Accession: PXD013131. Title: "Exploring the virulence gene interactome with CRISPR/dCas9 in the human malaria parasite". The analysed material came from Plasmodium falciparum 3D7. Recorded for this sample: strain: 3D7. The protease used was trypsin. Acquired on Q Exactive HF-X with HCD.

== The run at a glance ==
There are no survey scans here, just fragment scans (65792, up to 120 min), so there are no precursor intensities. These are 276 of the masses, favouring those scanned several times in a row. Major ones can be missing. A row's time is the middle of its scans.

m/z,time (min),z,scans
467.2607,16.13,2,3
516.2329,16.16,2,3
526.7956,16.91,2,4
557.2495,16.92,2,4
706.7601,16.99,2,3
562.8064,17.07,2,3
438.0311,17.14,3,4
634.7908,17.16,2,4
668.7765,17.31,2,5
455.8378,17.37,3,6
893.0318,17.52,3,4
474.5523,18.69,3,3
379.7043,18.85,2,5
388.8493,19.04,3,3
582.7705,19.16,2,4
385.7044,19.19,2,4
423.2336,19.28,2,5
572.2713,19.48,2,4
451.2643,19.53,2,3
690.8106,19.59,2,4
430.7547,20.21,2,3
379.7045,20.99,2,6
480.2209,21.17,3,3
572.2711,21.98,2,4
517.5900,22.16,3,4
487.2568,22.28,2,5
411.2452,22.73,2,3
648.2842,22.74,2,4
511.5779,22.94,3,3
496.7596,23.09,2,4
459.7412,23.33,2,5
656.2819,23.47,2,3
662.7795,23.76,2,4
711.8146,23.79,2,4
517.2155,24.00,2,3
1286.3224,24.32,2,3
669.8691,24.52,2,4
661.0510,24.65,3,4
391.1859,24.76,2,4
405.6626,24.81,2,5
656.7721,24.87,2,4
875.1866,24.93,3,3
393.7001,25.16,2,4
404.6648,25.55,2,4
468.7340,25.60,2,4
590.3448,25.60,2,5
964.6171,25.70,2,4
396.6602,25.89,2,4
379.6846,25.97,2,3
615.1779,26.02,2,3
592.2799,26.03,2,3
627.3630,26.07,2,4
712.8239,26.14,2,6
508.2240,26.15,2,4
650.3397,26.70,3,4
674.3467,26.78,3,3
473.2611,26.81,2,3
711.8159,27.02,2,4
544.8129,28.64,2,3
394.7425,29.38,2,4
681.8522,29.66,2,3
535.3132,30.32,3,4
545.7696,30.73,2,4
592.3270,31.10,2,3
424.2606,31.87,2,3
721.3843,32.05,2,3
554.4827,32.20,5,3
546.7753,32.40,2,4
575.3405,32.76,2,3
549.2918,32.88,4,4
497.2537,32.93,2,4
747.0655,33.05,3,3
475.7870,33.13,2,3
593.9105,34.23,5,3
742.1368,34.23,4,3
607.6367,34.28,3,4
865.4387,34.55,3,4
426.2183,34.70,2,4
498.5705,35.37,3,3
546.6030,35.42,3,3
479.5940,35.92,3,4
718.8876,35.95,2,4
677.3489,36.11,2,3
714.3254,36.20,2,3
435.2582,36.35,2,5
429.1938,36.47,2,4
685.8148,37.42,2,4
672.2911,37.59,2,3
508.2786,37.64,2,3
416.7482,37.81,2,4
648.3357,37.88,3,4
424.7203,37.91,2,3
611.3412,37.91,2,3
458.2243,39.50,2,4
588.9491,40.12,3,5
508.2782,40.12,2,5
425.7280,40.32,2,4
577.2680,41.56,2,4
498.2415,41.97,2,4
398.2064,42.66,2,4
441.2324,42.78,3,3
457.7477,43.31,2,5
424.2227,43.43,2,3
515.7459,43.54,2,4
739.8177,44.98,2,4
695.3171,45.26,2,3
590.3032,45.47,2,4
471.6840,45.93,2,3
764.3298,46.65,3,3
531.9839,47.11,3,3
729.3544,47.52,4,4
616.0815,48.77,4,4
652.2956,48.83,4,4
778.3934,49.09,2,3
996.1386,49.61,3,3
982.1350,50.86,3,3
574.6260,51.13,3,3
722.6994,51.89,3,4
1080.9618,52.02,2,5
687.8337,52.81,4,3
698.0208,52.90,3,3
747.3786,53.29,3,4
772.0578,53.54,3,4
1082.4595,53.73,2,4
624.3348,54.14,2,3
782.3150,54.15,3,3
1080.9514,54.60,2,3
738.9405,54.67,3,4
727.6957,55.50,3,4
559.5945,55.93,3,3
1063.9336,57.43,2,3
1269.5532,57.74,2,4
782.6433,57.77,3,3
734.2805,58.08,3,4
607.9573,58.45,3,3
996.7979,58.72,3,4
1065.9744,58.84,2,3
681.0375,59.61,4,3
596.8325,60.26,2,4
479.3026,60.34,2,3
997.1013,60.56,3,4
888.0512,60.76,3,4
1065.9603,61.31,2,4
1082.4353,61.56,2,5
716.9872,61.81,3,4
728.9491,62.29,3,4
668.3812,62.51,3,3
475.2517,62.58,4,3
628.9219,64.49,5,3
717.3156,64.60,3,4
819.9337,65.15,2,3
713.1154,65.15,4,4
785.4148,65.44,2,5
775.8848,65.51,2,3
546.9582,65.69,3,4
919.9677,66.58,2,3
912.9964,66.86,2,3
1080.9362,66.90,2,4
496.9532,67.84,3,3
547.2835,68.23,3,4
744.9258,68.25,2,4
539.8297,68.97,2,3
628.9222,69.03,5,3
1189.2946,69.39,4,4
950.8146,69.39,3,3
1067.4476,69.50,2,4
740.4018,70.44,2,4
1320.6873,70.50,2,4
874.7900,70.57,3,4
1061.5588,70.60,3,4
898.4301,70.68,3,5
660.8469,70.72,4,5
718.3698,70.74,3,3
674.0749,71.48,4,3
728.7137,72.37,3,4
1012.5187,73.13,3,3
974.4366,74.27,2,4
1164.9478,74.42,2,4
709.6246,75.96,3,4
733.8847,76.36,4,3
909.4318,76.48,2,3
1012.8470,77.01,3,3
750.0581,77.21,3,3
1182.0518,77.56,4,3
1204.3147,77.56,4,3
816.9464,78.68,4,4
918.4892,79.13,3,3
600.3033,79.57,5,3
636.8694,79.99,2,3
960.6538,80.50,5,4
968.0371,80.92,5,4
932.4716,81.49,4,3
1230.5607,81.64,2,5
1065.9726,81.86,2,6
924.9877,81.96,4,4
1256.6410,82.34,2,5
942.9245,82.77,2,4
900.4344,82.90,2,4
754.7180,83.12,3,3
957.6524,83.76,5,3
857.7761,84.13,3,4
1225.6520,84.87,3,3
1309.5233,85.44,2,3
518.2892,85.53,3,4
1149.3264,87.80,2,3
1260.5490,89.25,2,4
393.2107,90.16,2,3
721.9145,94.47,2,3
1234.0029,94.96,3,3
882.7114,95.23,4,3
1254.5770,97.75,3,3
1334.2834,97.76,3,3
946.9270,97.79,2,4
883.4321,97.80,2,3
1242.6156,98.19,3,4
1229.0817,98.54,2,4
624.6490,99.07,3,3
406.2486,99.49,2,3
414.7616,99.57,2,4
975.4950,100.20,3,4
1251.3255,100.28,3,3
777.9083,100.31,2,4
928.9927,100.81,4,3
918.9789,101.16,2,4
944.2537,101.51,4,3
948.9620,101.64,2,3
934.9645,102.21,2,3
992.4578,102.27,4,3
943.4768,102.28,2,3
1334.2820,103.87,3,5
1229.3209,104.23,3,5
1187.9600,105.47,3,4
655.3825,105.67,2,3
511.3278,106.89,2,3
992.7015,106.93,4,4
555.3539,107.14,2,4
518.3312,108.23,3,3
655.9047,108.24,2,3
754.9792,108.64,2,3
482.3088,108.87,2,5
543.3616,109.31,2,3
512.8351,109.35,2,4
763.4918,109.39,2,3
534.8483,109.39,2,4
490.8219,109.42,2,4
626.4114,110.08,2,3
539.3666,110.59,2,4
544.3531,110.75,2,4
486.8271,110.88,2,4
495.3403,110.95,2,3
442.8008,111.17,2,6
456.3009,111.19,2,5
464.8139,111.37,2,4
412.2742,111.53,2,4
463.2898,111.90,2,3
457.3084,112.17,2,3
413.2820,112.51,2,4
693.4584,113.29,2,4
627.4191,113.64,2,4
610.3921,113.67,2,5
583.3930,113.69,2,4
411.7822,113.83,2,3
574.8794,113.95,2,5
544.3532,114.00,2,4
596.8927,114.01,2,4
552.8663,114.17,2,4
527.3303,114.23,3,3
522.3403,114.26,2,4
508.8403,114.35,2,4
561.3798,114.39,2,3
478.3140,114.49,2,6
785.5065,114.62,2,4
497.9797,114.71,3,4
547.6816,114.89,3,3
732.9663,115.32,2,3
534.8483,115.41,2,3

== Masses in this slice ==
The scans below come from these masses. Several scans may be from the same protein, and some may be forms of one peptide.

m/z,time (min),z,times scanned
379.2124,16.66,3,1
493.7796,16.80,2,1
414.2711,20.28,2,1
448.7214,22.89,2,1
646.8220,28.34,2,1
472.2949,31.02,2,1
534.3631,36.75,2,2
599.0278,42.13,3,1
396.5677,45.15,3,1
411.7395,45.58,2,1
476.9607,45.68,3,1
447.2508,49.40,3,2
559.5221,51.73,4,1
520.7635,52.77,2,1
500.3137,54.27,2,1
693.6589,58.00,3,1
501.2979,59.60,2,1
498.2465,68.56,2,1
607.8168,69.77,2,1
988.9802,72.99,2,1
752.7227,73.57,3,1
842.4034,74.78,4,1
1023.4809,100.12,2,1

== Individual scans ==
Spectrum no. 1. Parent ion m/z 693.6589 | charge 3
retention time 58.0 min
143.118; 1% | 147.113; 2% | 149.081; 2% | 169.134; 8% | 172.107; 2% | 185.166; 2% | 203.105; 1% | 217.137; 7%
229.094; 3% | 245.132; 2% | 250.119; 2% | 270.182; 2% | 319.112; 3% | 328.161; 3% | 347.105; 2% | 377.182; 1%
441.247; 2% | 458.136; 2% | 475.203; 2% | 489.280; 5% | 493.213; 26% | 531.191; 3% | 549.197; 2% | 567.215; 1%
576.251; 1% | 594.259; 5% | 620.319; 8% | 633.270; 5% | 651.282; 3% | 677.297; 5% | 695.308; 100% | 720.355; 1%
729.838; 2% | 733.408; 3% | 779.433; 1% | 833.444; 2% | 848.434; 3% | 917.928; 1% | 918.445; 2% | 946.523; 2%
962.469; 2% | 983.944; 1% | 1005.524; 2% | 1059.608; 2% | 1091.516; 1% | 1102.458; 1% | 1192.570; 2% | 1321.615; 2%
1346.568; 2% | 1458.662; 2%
Peptide matches:
#1 IMNYVHETNEDIMSNLR | very strong, 99%
From: Cytoadherence-linked asexual protein 3.1 (CLAG3.1, O77310)
Assigned peaks: 217.137 -> a2, 245.132 -> b2, 489.280 -> y4, 620.319 -> y5, 729.838 -> y12^2, 733.408 -> y6, 848.434 -> y7, 917.928 -> y15^2, 1091.516 -> y9, 1192.570 -> y10, 1321.615 -> y11, 1346.568 -> b11, 1458.662 -> y12

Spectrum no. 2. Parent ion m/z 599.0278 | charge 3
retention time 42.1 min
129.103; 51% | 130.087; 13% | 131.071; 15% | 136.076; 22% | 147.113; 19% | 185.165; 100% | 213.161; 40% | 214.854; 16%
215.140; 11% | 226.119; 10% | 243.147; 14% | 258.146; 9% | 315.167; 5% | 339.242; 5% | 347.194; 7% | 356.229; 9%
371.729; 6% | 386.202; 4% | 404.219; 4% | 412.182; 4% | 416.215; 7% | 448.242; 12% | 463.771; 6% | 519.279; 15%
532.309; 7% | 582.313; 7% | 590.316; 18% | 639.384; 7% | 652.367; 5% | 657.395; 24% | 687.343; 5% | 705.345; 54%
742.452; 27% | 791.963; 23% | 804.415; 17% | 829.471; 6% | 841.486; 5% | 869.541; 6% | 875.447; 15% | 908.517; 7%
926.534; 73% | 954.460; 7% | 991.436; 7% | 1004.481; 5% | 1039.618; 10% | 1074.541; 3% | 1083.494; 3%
Peptide matches:
#1 IVTSLNKIPSPLKEQK | very strong, 99%
From: Uncharacterized protein (PF3D7_0210900, O96191)
Assigned peaks: 129.103 -> y1-18, 130.087 -> y1-17, 147.113 -> y1, 185.165 -> a2, 213.161 -> b2, 243.147 -> NK internal, 258.146 -> y2-17, 315.167 -> SLN internal, 339.242 -> KIP internal, 356.229 -> LNK internal, 371.729 -> y6^2, 386.202 -> y3-18, 404.219 -> y3, 416.215 -> TSLN internal, 463.771 -> y8^2, 532.309 -> y4, 652.367 -> PSPLKE internal, 742.452 -> y6, 791.963 -> y14^2, 829.471 -> y7, 841.486 -> y15^2, 869.541 -> b8, 908.517 -> y8-18, 926.534 -> y8, 1039.618 -> y9

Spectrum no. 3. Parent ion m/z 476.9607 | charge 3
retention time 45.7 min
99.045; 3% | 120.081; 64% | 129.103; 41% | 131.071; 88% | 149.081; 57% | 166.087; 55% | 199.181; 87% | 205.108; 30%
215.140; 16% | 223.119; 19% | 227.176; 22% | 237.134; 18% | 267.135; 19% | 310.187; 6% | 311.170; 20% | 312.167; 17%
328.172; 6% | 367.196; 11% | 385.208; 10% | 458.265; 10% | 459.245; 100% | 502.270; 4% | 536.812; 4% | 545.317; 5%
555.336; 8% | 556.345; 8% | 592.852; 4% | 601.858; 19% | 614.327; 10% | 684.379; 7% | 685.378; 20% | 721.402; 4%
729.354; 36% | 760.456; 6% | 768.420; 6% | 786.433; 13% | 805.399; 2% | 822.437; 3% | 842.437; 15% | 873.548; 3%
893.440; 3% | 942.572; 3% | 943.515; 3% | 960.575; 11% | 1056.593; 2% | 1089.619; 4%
Peptide matches:
#1 LILESLEKDKLK | strong, 90%
From: Cytoadherence-linked asexual protein 3.1 (CLAG3.1, O77310) (or a close relative)
Assigned peaks: 129.103 -> y1-18, 199.181 -> a2, 227.176 -> b2, 545.317 -> y9^2, 556.345 -> b5, 592.852 -> y10-18^2, 601.858 -> y10^2, 760.456 -> y6, 873.548 -> y7, 942.572 -> y8-18, 960.575 -> y8, 1089.619 -> y9

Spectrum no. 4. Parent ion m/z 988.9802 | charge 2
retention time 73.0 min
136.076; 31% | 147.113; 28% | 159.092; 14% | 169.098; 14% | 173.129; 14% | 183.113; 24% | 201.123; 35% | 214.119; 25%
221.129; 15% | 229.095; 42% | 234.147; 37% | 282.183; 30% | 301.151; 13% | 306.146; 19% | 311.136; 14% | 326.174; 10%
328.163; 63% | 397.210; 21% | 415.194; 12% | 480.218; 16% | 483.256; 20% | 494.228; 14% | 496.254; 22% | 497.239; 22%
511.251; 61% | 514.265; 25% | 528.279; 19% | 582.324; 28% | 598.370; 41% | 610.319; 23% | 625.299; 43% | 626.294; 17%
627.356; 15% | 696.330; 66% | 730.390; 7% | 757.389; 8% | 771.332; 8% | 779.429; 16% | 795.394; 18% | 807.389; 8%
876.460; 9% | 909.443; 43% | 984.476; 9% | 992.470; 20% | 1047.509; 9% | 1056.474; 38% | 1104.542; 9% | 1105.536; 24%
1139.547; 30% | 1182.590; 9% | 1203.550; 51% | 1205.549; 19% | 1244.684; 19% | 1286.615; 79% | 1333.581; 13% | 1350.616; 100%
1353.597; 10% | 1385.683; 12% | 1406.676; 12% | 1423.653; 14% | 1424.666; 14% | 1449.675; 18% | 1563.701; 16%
Peptide matches:
#1 ISVNNVFFM[Oxidation]NVANNYSK | very strong, 99%
From: Cytoadherence-linked asexual protein 3.1 (CLAG3.1, O77310) (or a close relative)
Assigned peaks: 136.076 -> imm. Y, 147.113 -> y1, 173.129 -> a2, 183.113 -> b2-18, 201.123 -> b2, 214.119 -> VN internal, 229.095 -> NN internal, 234.147 -> y2, 282.183 -> b3-18, 301.151 -> SVN internal, 328.163 -> VNN internal, 397.210 -> y3, 415.194 -> SVNN internal, 494.228 -> y4-17, 511.251 -> y4, 528.279 -> b5, 610.319 -> b6-17, 625.299 -> y5, 627.356 -> b6, 696.330 -> y6, 757.389 -> b7-17, 795.394 -> y7, 909.443 -> y8, 1056.474 -> y9, 1139.547 -> y10-64, 1203.550 -> y10, 1286.615 -> y11-64, 1333.581 -> y11-17, 1350.616 -> y11, 1385.683 -> y12-64, 1449.675 -> y12, 1563.701 -> y13

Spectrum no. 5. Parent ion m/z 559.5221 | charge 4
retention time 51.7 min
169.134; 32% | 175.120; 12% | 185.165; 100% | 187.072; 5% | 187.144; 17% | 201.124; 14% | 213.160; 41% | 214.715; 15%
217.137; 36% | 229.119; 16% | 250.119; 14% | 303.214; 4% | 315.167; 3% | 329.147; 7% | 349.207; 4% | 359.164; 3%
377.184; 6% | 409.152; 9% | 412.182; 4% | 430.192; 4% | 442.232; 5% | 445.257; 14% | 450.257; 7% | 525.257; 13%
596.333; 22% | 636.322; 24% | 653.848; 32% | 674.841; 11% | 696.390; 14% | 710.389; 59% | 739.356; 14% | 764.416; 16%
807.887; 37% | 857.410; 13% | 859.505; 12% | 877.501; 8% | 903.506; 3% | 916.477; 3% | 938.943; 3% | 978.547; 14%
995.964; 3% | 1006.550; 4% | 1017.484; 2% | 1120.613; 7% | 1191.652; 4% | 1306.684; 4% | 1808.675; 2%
Peptide matches:
#1 IMNYVHETNEDIMSNLRR | strong, 90%
From: Cytoadherence-linked asexual protein 3.1 (CLAG3.1, O77310)
Assigned peaks: 175.120 -> y1, 217.137 -> a2, 315.167 -> SNL internal, 377.184 -> NYV internal, 409.152 -> MNY internal, 445.257 -> y7^2, 674.841 -> y11^2, 739.356 -> y12^2, 807.887 -> y13^2, 857.410 -> y14^2, 938.943 -> y15^2, 995.964 -> y16^2

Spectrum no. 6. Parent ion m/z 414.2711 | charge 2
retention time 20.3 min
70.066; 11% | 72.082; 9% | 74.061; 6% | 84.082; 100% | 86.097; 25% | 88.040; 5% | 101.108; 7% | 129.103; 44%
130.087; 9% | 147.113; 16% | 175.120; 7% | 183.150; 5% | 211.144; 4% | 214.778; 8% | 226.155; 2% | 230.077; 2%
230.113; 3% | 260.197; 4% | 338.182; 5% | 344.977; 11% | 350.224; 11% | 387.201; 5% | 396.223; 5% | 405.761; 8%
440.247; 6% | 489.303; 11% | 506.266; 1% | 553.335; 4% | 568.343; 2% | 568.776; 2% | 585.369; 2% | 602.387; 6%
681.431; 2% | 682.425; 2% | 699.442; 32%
Peptide matches:
#1 KPITQLK | very strong, 98%
From: Cytoadherence-linked asexual protein 3.1 (CLAG3.1, O77310) (or a close relative)
Assigned peaks: 70.066 -> imm. P, 74.061 -> imm. T, 84.082 -> imm. K-17, 86.097 -> imm. L/I, 101.108 -> a1, 129.103 -> y1-18, 130.087 -> y1-17, 147.113 -> y1, 226.155 -> b2, 260.197 -> y2, 350.224 -> y6^2, 405.761 -> parent-17^2, 440.247 -> PITQ internal, 489.303 -> y4, 553.335 -> PITQL internal, 568.343 -> b5, 602.387 -> y5, 681.431 -> b6, 699.442 -> y6

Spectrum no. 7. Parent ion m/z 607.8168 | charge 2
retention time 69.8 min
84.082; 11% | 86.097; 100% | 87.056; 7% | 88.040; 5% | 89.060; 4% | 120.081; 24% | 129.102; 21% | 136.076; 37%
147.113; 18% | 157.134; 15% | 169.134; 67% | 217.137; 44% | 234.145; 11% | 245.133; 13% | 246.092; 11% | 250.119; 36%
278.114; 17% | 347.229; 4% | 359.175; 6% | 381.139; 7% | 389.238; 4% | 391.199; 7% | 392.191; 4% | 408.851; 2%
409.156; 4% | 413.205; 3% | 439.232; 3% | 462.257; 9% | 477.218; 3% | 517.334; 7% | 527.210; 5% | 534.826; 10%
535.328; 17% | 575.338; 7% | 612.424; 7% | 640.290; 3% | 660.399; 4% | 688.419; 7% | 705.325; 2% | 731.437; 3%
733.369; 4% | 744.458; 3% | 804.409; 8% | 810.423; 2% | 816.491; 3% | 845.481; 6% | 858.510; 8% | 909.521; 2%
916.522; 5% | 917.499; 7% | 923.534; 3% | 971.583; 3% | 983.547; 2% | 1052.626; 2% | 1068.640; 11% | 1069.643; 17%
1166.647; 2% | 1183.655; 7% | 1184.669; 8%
Peptide matches:
#1 [Gln->pyro-Glu]-QGTEQLIDISK | very strong, 99%
From: Cytoadherence-linked asexual protein 3.1 (CLAG3.1, O77310) (or a close relative)
Assigned peaks: 84.082 -> imm. K-17, 86.097 -> imm. L/I, 88.040 -> imm. D, 129.102 -> y1-18, 147.113 -> y1, 234.145 -> y2, 347.229 -> y3, 381.139 -> b4-18, 462.257 -> y4, 527.210 -> b5, 575.338 -> y5, 640.290 -> b6, 688.419 -> y6, 816.491 -> y7

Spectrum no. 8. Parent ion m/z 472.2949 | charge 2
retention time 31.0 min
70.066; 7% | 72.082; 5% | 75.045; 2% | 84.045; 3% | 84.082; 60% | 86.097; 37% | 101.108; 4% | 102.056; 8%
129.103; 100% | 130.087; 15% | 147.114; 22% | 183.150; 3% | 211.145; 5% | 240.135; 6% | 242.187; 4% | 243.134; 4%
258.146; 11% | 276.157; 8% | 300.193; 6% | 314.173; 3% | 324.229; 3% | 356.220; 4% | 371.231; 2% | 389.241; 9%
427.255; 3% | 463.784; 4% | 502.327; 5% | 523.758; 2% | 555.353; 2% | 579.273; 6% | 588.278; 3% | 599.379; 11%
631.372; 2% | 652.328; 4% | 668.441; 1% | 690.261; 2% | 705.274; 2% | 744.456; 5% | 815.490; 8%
Peptide matches:
#1 KALEILEK | weak, 45%
#2 KALELIEK | weak, 45%
#3 KAIEILEK | very weak, 10%
Mass alone cannot separate the I and L versions.
From: N-alpha-acetyltransferase 15, NatA auxiliary subunit, putative (PF3D7_1244100, Q8I4Y9)
Assigned peaks, assuming the first: 84.045 -> imm. E-18, 84.082 -> imm. K-17, 86.097 -> imm. L/I, 101.108 -> a1, 102.056 -> imm. E, 129.103 -> y1-18, 130.087 -> y1-17, 147.114 -> y1, 258.146 -> y2-18, 276.157 -> y2, 314.173 -> ALE internal, 356.220 -> LEI internal, 371.231 -> y3-18, 389.241 -> y3, 427.255 -> ALEI internal, 463.784 -> parent-17^2, 502.327 -> y4, 555.353 -> b5, 631.372 -> y5, 668.441 -> b6, 744.456 -> y6, 815.490 -> y7

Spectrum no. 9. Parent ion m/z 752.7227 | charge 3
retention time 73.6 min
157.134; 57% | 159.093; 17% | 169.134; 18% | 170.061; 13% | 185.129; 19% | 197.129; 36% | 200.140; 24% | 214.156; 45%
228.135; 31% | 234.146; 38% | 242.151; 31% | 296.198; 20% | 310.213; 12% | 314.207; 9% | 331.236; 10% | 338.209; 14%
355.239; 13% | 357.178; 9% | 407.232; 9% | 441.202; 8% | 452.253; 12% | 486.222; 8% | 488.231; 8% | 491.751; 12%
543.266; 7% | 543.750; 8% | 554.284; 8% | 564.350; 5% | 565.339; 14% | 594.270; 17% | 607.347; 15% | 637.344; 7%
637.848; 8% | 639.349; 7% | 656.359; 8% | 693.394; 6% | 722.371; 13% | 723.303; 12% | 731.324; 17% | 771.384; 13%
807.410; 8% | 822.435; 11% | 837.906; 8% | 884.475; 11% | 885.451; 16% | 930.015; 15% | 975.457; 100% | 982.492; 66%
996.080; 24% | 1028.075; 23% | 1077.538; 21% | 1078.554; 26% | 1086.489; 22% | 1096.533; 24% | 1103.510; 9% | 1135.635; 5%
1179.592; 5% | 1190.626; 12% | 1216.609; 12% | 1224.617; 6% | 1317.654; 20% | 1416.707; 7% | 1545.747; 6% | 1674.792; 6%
Peptide matches:
#1 QLINIEEVTLQPFHSASDSK | very strong, 99%
From: EF-hand calcium-binding domain-containing protein, putative (PF3D7_1463900, Q8IKJ8)
Assigned peaks: 200.140 -> IN-28 internal, 214.156 -> a2, 228.135 -> IN internal, 234.146 -> y2, 242.151 -> b2, 296.198 -> VTL-18 internal, 314.207 -> VTL internal, 338.209 -> b3-17, 355.239 -> b3, 357.178 -> NIE internal, 452.253 -> b4-17, 486.222 -> NIEE internal, 488.231 -> y9^2, 543.750 -> y10-17^2, 564.350 -> b5-18, 565.339 -> b5-17, 594.270 -> y6, 693.394 -> b6-18, 731.324 -> y7, 822.435 -> b7-18, 837.906 -> y15^2, 885.451 -> y16-18^2, 975.457 -> y9, 1086.489 -> y10-17, 1103.510 -> y10, 1135.635 -> b10-18, 1216.609 -> y11, 1317.654 -> y12, 1416.707 -> y13, 1545.747 -> y14, 1674.792 -> y15

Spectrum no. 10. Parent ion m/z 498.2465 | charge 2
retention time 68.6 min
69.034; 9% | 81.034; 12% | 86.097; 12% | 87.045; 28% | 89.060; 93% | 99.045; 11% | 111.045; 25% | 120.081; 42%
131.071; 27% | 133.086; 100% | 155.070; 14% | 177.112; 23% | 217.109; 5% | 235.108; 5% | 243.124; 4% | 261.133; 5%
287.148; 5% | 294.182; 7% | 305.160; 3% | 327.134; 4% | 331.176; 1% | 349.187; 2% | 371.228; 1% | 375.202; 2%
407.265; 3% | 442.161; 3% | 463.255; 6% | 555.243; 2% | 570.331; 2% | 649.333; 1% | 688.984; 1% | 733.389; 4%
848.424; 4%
Peptide matches:
#1 FDYYLFK | very strong, 99%
From: Signal peptide peptidase (PF3D7_1457000, Q8IKQ9)
Assigned peaks: 86.097 -> imm. L/I, 120.081 -> imm. F, 235.108 -> a2, 294.182 -> y2, 407.265 -> y3, 570.331 -> y4, 733.389 -> y5, 848.424 -> y6

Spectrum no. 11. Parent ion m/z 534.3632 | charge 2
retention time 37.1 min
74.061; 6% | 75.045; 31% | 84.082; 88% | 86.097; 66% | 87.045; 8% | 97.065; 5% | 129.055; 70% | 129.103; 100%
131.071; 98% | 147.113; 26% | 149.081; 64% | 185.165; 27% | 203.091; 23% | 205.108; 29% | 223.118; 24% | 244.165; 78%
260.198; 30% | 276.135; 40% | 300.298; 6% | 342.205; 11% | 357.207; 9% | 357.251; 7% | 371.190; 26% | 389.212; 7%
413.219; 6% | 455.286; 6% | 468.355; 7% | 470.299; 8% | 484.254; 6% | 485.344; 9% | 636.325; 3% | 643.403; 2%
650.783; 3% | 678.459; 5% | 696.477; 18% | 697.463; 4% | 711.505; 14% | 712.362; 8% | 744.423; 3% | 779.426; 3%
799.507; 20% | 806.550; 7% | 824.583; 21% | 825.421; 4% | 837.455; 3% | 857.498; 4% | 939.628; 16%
Peptide matches:
#1 DKLKLPLIK | strong, 90%
From: a variant or close relative of Cytoadherence-linked asexual protein 3.1 (CLAG3.1, O77310)
Assigned peaks: 86.097 -> imm. L/I, 147.113 -> y1, 260.198 -> y2, 357.207 -> b3, 711.505 -> y6, 824.583 -> y7

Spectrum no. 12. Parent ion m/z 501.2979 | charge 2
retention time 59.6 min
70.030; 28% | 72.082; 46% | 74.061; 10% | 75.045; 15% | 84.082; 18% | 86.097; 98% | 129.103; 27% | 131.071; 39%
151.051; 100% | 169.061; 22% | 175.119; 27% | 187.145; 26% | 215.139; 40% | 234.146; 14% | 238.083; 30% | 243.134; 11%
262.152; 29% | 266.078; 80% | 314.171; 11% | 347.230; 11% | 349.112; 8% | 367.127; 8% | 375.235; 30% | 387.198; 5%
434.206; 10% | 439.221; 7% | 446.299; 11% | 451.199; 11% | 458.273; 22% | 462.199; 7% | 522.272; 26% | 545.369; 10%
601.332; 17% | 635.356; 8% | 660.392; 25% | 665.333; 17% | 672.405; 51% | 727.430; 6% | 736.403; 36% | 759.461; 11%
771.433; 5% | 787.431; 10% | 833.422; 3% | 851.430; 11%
Peptide matches:
#1 ELVDVVLSK | very strong, 99%
From: Nucleolar GTP-binding protein 1 (PF3D7_0612900, C6KSX2)
Assigned peaks: 72.082 -> imm. V, 84.082 -> imm. K-17, 86.097 -> imm. L/I, 129.103 -> y1-18, 215.139 -> a2, 234.146 -> y2, 243.134 -> b2, 314.171 -> VDV internal, 347.230 -> y3, 439.221 -> b4-18, 446.299 -> y4, 545.369 -> y5, 660.392 -> y6, 759.461 -> y7

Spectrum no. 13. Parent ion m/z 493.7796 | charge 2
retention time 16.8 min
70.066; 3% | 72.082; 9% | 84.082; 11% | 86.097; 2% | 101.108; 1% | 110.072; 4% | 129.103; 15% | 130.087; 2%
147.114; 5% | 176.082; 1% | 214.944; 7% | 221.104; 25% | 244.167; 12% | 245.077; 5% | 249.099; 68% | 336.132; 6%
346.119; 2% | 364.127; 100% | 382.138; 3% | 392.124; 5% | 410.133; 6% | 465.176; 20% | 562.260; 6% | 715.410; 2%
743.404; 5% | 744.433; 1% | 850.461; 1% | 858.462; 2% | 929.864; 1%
Peptide matches:
#1 KDKEEIPK | weak, 55%
From: Signal peptide peptidase (PF3D7_1457000, Q8IKQ9), if the peptide is right
Assigned peaks: 70.066 -> imm. P, 84.082 -> imm. K-17, 86.097 -> imm. L/I, 101.108 -> a1, 129.103 -> y1-18, 130.087 -> y1-17, 147.114 -> y1, 244.167 -> y2, 743.404 -> b6, 858.462 -> y7

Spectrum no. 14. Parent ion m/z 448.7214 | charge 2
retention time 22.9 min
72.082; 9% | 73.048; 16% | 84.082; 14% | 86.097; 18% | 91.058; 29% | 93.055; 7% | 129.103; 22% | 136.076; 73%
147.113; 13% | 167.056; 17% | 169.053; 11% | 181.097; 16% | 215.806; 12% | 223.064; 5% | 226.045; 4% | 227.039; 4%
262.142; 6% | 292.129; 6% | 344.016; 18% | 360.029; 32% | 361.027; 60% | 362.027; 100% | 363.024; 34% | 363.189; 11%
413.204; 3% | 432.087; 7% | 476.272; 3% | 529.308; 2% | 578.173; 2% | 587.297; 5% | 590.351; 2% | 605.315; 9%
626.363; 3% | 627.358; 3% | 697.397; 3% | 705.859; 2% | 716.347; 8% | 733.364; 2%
Peptide matches:
#1 YQEITDK | very strong, 99%
From: Signal peptide peptidase (PF3D7_1457000, Q8IKQ9)
Assigned peaks: 84.082 -> imm. K-17, 86.097 -> imm. L/I, 129.103 -> y1-18, 136.076 -> imm. Y, 147.113 -> y1, 262.142 -> y2, 292.129 -> b2, 363.189 -> y3, 476.272 -> y4, 605.315 -> y5, 716.347 -> y6-17

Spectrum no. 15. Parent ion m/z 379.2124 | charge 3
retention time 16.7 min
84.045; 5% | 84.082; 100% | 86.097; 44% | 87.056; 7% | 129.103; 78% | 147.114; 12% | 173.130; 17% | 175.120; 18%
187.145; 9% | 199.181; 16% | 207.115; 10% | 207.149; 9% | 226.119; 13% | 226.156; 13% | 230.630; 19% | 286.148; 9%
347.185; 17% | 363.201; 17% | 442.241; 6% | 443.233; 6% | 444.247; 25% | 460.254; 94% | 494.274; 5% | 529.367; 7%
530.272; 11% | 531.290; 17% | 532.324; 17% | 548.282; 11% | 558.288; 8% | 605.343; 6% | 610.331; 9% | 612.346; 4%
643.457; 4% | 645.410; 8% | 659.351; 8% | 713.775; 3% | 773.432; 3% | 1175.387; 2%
Peptide matches:
#1 KSFNKAPTSR | very strong, 99%
From: Uncharacterized protein (PF3D7_0210900, O96191)
Assigned peaks: 84.082 -> imm. K-17, 87.056 -> imm. N, 175.120 -> y1, 230.630 -> y4^2, 363.201 -> b3, 442.241 -> y4-18, 460.254 -> y4, 531.290 -> y5, 605.343 -> b5, 659.351 -> b6-17, 773.432 -> b7

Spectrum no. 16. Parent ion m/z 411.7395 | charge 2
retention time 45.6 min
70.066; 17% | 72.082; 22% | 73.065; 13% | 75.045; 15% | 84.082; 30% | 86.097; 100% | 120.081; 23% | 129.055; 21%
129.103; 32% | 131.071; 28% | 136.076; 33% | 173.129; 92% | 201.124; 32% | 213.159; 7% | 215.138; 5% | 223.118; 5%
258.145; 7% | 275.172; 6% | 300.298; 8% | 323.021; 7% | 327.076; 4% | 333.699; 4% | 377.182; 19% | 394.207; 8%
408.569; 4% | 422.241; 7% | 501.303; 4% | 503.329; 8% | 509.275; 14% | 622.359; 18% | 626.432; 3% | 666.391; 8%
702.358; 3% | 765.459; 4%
Peptide matches:
#1 SLLSFQK | moderate, 80%
From: EF-hand calcium-binding domain-containing protein, putative (PF3D7_1463900, Q8IKJ8), if the peptide is right
Assigned peaks: 84.082 -> imm. K-17, 86.097 -> imm. L/I, 120.081 -> imm. F, 129.103 -> y1-18, 173.129 -> a2, 201.124 -> b2, 258.145 -> y2-17, 275.172 -> y2, 422.241 -> y3, 509.275 -> y4, 622.359 -> y5

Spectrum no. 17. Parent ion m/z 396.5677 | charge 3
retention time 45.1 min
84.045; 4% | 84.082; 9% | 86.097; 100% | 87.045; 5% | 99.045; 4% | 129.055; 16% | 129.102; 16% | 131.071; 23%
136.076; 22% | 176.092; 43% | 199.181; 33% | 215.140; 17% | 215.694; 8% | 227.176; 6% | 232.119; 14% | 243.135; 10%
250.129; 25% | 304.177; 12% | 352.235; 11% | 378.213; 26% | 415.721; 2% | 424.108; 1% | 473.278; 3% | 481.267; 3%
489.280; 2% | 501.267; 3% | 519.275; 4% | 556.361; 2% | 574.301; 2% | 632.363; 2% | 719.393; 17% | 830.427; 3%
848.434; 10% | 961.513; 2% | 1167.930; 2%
Compared with scan 3, the neutral mass is about 241.18 Da lighter. Recurring here: that scan's b2. Shifted by that mass, divided by the ion's charge: scan 3's y6 to 519.275 (y4 here), y7 to 632.363 (y5 here), y8 to 719.393 (y6 here), y9 to 848.434 (y7 here), y10^2 to 481.267 (y8^2 here).
Peptide matches:
#1 LILESLEKDK | very strong, 99%
From: Cytoadherence-linked asexual protein 3.1 (CLAG3.1, O77310) (or a close relative)
Assigned peaks: 84.045 -> imm. E-18, 84.082 -> imm. K-17, 86.097 -> imm. L/I, 129.102 -> y1-18, 199.181 -> a2, 215.140 -> LE-28 internal, 227.176 -> b2, 243.135 -> LE internal, 415.721 -> y7-18^2, 481.267 -> y8^2, 501.267 -> y4-18, 519.275 -> y4, 632.363 -> y5, 719.393 -> y6, 830.427 -> y7-18, 848.434 -> y7, 961.513 -> y8

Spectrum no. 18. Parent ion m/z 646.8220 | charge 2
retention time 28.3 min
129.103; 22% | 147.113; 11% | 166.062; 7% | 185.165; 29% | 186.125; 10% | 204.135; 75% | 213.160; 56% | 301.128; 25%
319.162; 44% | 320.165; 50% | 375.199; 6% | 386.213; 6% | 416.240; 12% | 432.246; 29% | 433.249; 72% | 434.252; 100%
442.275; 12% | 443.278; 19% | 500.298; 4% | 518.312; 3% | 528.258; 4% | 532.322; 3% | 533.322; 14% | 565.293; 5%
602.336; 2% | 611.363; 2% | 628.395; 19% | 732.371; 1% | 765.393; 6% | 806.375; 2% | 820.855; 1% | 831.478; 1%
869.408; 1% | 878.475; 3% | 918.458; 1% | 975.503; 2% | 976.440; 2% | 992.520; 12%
Peptide matches:
#1 YHNIYNINNK | strong, 90%
From: Cytoadherence-linked asexual protein 3.1 (CLAG3.1, O77310) (or a close relative)
Assigned peaks: 129.103 -> y1-18, 147.113 -> y1, 301.128 -> b2, 375.199 -> y3, 528.258 -> b4, 565.293 -> y9^2, 602.336 -> y5, 765.393 -> y6, 878.475 -> y7, 918.458 -> b7, 975.503 -> y8-17, 992.520 -> y8

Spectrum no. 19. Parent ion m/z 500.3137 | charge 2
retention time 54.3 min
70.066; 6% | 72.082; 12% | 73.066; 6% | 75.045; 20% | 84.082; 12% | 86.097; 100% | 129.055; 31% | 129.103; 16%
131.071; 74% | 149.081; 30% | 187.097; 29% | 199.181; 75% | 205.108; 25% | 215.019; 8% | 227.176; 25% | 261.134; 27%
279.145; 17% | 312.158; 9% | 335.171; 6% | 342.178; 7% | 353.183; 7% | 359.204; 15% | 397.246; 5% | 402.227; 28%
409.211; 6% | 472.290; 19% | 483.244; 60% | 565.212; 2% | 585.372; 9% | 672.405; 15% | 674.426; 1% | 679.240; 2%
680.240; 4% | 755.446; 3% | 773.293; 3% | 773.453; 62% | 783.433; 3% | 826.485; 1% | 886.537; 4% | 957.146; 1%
Peptide matches:
#1 IITSILPSR | very strong, 99%
From: 40S ribosomal protein S15A, putative (PF3D7_0316800, O77395)
Assigned peaks: 70.066 -> imm. P, 86.097 -> imm. L/I, 199.181 -> a2, 227.176 -> b2, 342.178 -> y3-17, 359.204 -> y3, 397.246 -> b4-18, 472.290 -> y4, 585.372 -> y5, 672.405 -> y6, 755.446 -> y7-18, 773.453 -> y7, 886.537 -> y8

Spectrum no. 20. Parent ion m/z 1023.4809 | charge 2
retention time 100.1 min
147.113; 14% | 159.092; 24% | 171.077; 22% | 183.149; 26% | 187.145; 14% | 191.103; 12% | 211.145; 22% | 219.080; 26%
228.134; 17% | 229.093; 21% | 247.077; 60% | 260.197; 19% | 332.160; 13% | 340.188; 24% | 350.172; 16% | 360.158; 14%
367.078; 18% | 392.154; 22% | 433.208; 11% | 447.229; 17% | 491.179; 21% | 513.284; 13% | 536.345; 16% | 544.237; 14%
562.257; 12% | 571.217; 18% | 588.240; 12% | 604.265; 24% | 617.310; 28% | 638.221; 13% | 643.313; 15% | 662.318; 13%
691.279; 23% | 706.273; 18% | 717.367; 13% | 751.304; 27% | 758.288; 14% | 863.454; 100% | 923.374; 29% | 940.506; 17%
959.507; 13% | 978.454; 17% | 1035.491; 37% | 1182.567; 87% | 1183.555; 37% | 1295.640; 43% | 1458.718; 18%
Peptide matches:
#1 DMINNYIFGDPDDYIIK | very strong, 99%
From: DnaJ protein, putative (PF3D7_0523400, Q8I3N0)
Assigned peaks: 147.113 -> y1, 219.080 -> a2, 228.134 -> IN internal, 229.093 -> NN internal, 247.077 -> b2, 260.197 -> y2, 332.160 -> a3, 360.158 -> b3, 392.154 -> NNY internal, 433.208 -> IFGD internal, 491.179 -> PDDY internal, 536.345 -> y4, 571.217 -> b5-17, 588.240 -> b5, 604.265 -> PDDYI internal, 751.304 -> b6, 863.454 -> y7, 1035.491 -> y9, 1182.567 -> y10, 1295.640 -> y11, 1458.718 -> y12

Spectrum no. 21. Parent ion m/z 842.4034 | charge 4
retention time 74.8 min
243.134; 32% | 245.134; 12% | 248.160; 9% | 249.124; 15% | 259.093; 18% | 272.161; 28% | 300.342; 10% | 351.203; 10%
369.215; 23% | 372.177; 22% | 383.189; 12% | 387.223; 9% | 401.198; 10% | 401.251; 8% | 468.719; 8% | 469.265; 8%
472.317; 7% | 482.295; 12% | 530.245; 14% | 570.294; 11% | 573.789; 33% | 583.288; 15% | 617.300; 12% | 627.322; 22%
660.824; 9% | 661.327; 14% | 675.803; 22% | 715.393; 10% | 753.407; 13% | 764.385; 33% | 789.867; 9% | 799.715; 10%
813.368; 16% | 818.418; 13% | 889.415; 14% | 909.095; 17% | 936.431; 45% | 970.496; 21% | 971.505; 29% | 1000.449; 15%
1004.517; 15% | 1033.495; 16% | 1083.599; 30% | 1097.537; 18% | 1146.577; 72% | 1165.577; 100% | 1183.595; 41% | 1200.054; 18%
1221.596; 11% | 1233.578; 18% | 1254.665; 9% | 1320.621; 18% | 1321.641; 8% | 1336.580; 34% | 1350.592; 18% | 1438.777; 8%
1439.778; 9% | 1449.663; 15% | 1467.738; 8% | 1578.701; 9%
Peptide matches:
#1 SALEELNNVFTNKEAQEESSPIGDHGTFFR | very strong, 99%
From: Cytoadherence-linked asexual protein 3.1 (CLAG3.1, O77310)
Assigned peaks: 272.161 -> b3, 372.177 -> LEE internal, 383.189 -> b4-18, 401.198 -> b4, 468.719 -> y8^2, 469.265 -> y3, 530.245 -> b5, 570.294 -> y4, 573.789 -> y10^2, 617.300 -> y11^2, 627.322 -> y5, 660.824 -> y12^2, 661.327 -> y12^2 13C, 764.385 -> y6, 789.867 -> y14^2, 799.715 -> y21^3, 889.415 -> y16^2, 936.431 -> y8, 970.496 -> b9, 1146.577 -> y10, 1233.578 -> y11, 1320.621 -> y12, 1449.663 -> y13, 1578.701 -> y14

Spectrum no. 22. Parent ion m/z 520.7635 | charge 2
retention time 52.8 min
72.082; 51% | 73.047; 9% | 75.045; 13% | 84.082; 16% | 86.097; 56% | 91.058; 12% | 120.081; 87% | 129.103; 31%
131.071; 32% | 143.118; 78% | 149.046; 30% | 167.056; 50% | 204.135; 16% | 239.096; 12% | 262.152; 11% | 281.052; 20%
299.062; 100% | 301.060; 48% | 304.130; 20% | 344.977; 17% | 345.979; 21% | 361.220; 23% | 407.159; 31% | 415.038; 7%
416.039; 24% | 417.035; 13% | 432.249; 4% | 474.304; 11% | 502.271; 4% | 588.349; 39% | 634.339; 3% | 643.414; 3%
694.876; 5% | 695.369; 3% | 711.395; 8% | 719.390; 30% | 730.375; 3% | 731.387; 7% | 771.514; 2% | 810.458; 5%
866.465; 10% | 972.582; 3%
Peptide matches:
#1 SSFMNIVSR | very strong, 99%
From: Nucleolar GTP-binding protein 1 (PF3D7_0612900, C6KSX2)
Assigned peaks: 72.082 -> imm. V, 86.097 -> imm. L/I, 120.081 -> imm. F, 262.152 -> y2, 304.130 -> b3-18, 361.220 -> y3, 474.304 -> y4, 588.349 -> y5, 719.390 -> y6, 866.465 -> y7

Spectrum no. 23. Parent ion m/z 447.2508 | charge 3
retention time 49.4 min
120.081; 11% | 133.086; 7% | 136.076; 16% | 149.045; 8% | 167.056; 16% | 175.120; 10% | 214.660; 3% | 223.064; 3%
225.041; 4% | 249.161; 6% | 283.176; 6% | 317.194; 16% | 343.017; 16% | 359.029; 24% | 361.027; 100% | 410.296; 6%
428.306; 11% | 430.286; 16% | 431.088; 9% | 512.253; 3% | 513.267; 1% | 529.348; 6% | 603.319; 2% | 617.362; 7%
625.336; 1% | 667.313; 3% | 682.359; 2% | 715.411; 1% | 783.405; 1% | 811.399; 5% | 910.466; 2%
Peptide matches:
#1 KYGYLGEVIAAR | very strong, 99%
From: Cytoadherence-linked asexual protein 3.1 (CLAG3.1, O77310) (or a close relative)
Assigned peaks: 136.076 -> imm. Y, 175.120 -> y1, 317.194 -> y3, 512.253 -> b4, 529.348 -> y5, 625.336 -> b5, 682.359 -> b6, 715.411 -> y7, 783.405 -> a7, 811.399 -> b7, 910.466 -> b8

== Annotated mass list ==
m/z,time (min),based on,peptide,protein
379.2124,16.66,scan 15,KSFNKAPTSR,Uncharacterized protein (O96191)
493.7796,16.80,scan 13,KDKEEIPK (uncertain),"Signal peptide peptidase (Q8IKQ9), if the peptide is right"
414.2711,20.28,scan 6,KPITQLK,CLAG3.1 (or a close relative)
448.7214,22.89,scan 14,YQEITDK,Signal peptide peptidase (Q8IKQ9)
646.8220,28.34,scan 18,YHNIYNINNK,CLAG3.1 (or a close relative)
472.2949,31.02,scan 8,KALEILEK (I or L uncertain),"N-alpha-acetyltransferase 15, NatA auxiliary subunit, putative (Q8I4Y9)"
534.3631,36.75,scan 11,DKLKLPLIK,a variant or close relative of CLAG3.1
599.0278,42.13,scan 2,IVTSLNKIPSPLKEQK,Uncharacterized protein (O96191)
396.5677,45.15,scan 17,LILESLEKDK,CLAG3.1 (or a close relative)
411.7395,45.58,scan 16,SLLSFQK (uncertain),"EF-hand calcium-binding domain-containing protein, putative (Q8IKJ8), if the peptide is right"
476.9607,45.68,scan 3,LILESLEKDKLK,CLAG3.1 (or a close relative)
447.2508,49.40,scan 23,KYGYLGEVIAAR,CLAG3.1 (or a close relative)
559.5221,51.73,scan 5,IMNYVHETNEDIMSNLRR,CLAG3.1
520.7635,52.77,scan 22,SSFMNIVSR,Nucleolar GTP-binding protein 1 (C6KSX2)
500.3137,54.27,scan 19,IITSILPSR,"40S ribosomal protein S15A, putative (O77395)"
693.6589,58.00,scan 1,IMNYVHETNEDIMSNLR,CLAG3.1
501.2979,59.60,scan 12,ELVDVVLSK,Nucleolar GTP-binding protein 1 (C6KSX2)
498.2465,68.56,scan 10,FDYYLFK,Signal peptide peptidase (Q8IKQ9)
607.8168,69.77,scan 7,[Gln->pyro-Glu]-QGTEQLIDISK,CLAG3.1 (or a close relative)
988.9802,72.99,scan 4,ISVNNVFFM[Oxidation]NVANNYSK,CLAG3.1 (or a close relative)
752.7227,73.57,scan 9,QLINIEEVTLQPFHSASDSK,"EF-hand calcium-binding domain-containing protein, putative (Q8IKJ8)"
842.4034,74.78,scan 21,SALEELNNVFTNKEAQEESSPIGDHGTFFR,CLAG3.1
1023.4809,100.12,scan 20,DMINNYIFGDPDDYIIK,"DnaJ protein, putative (Q8I3N0)"

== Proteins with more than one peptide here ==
- Scans 1, 3, 4, 5, 6, 7, 11, 17, 18, 21 and 23: 11 peptides of Cytoadherence-linked asexual protein 3.1 (CLAG3.1, O77310) or of its close relatives.
- Scans 2 and 15: 2 peptides of Uncharacterized protein (PF3D7_0210900, O96191). These scans cover residues 151-160 and 251-266 of its 284 residues.
- Scans 10 and 14: 2 peptides of Signal peptide peptidase (PF3D7_1457000, Q8IKQ9). These scans cover residues 283-289 and 370-376 of its 412 residues. Scan 13 may belong here too.
- Scans 12 and 22: 2 peptides of Nucleolar GTP-binding protein 1 (PF3D7_0612900, C6KSX2). These scans cover residues 20-28 and 185-193 of its 686 residues.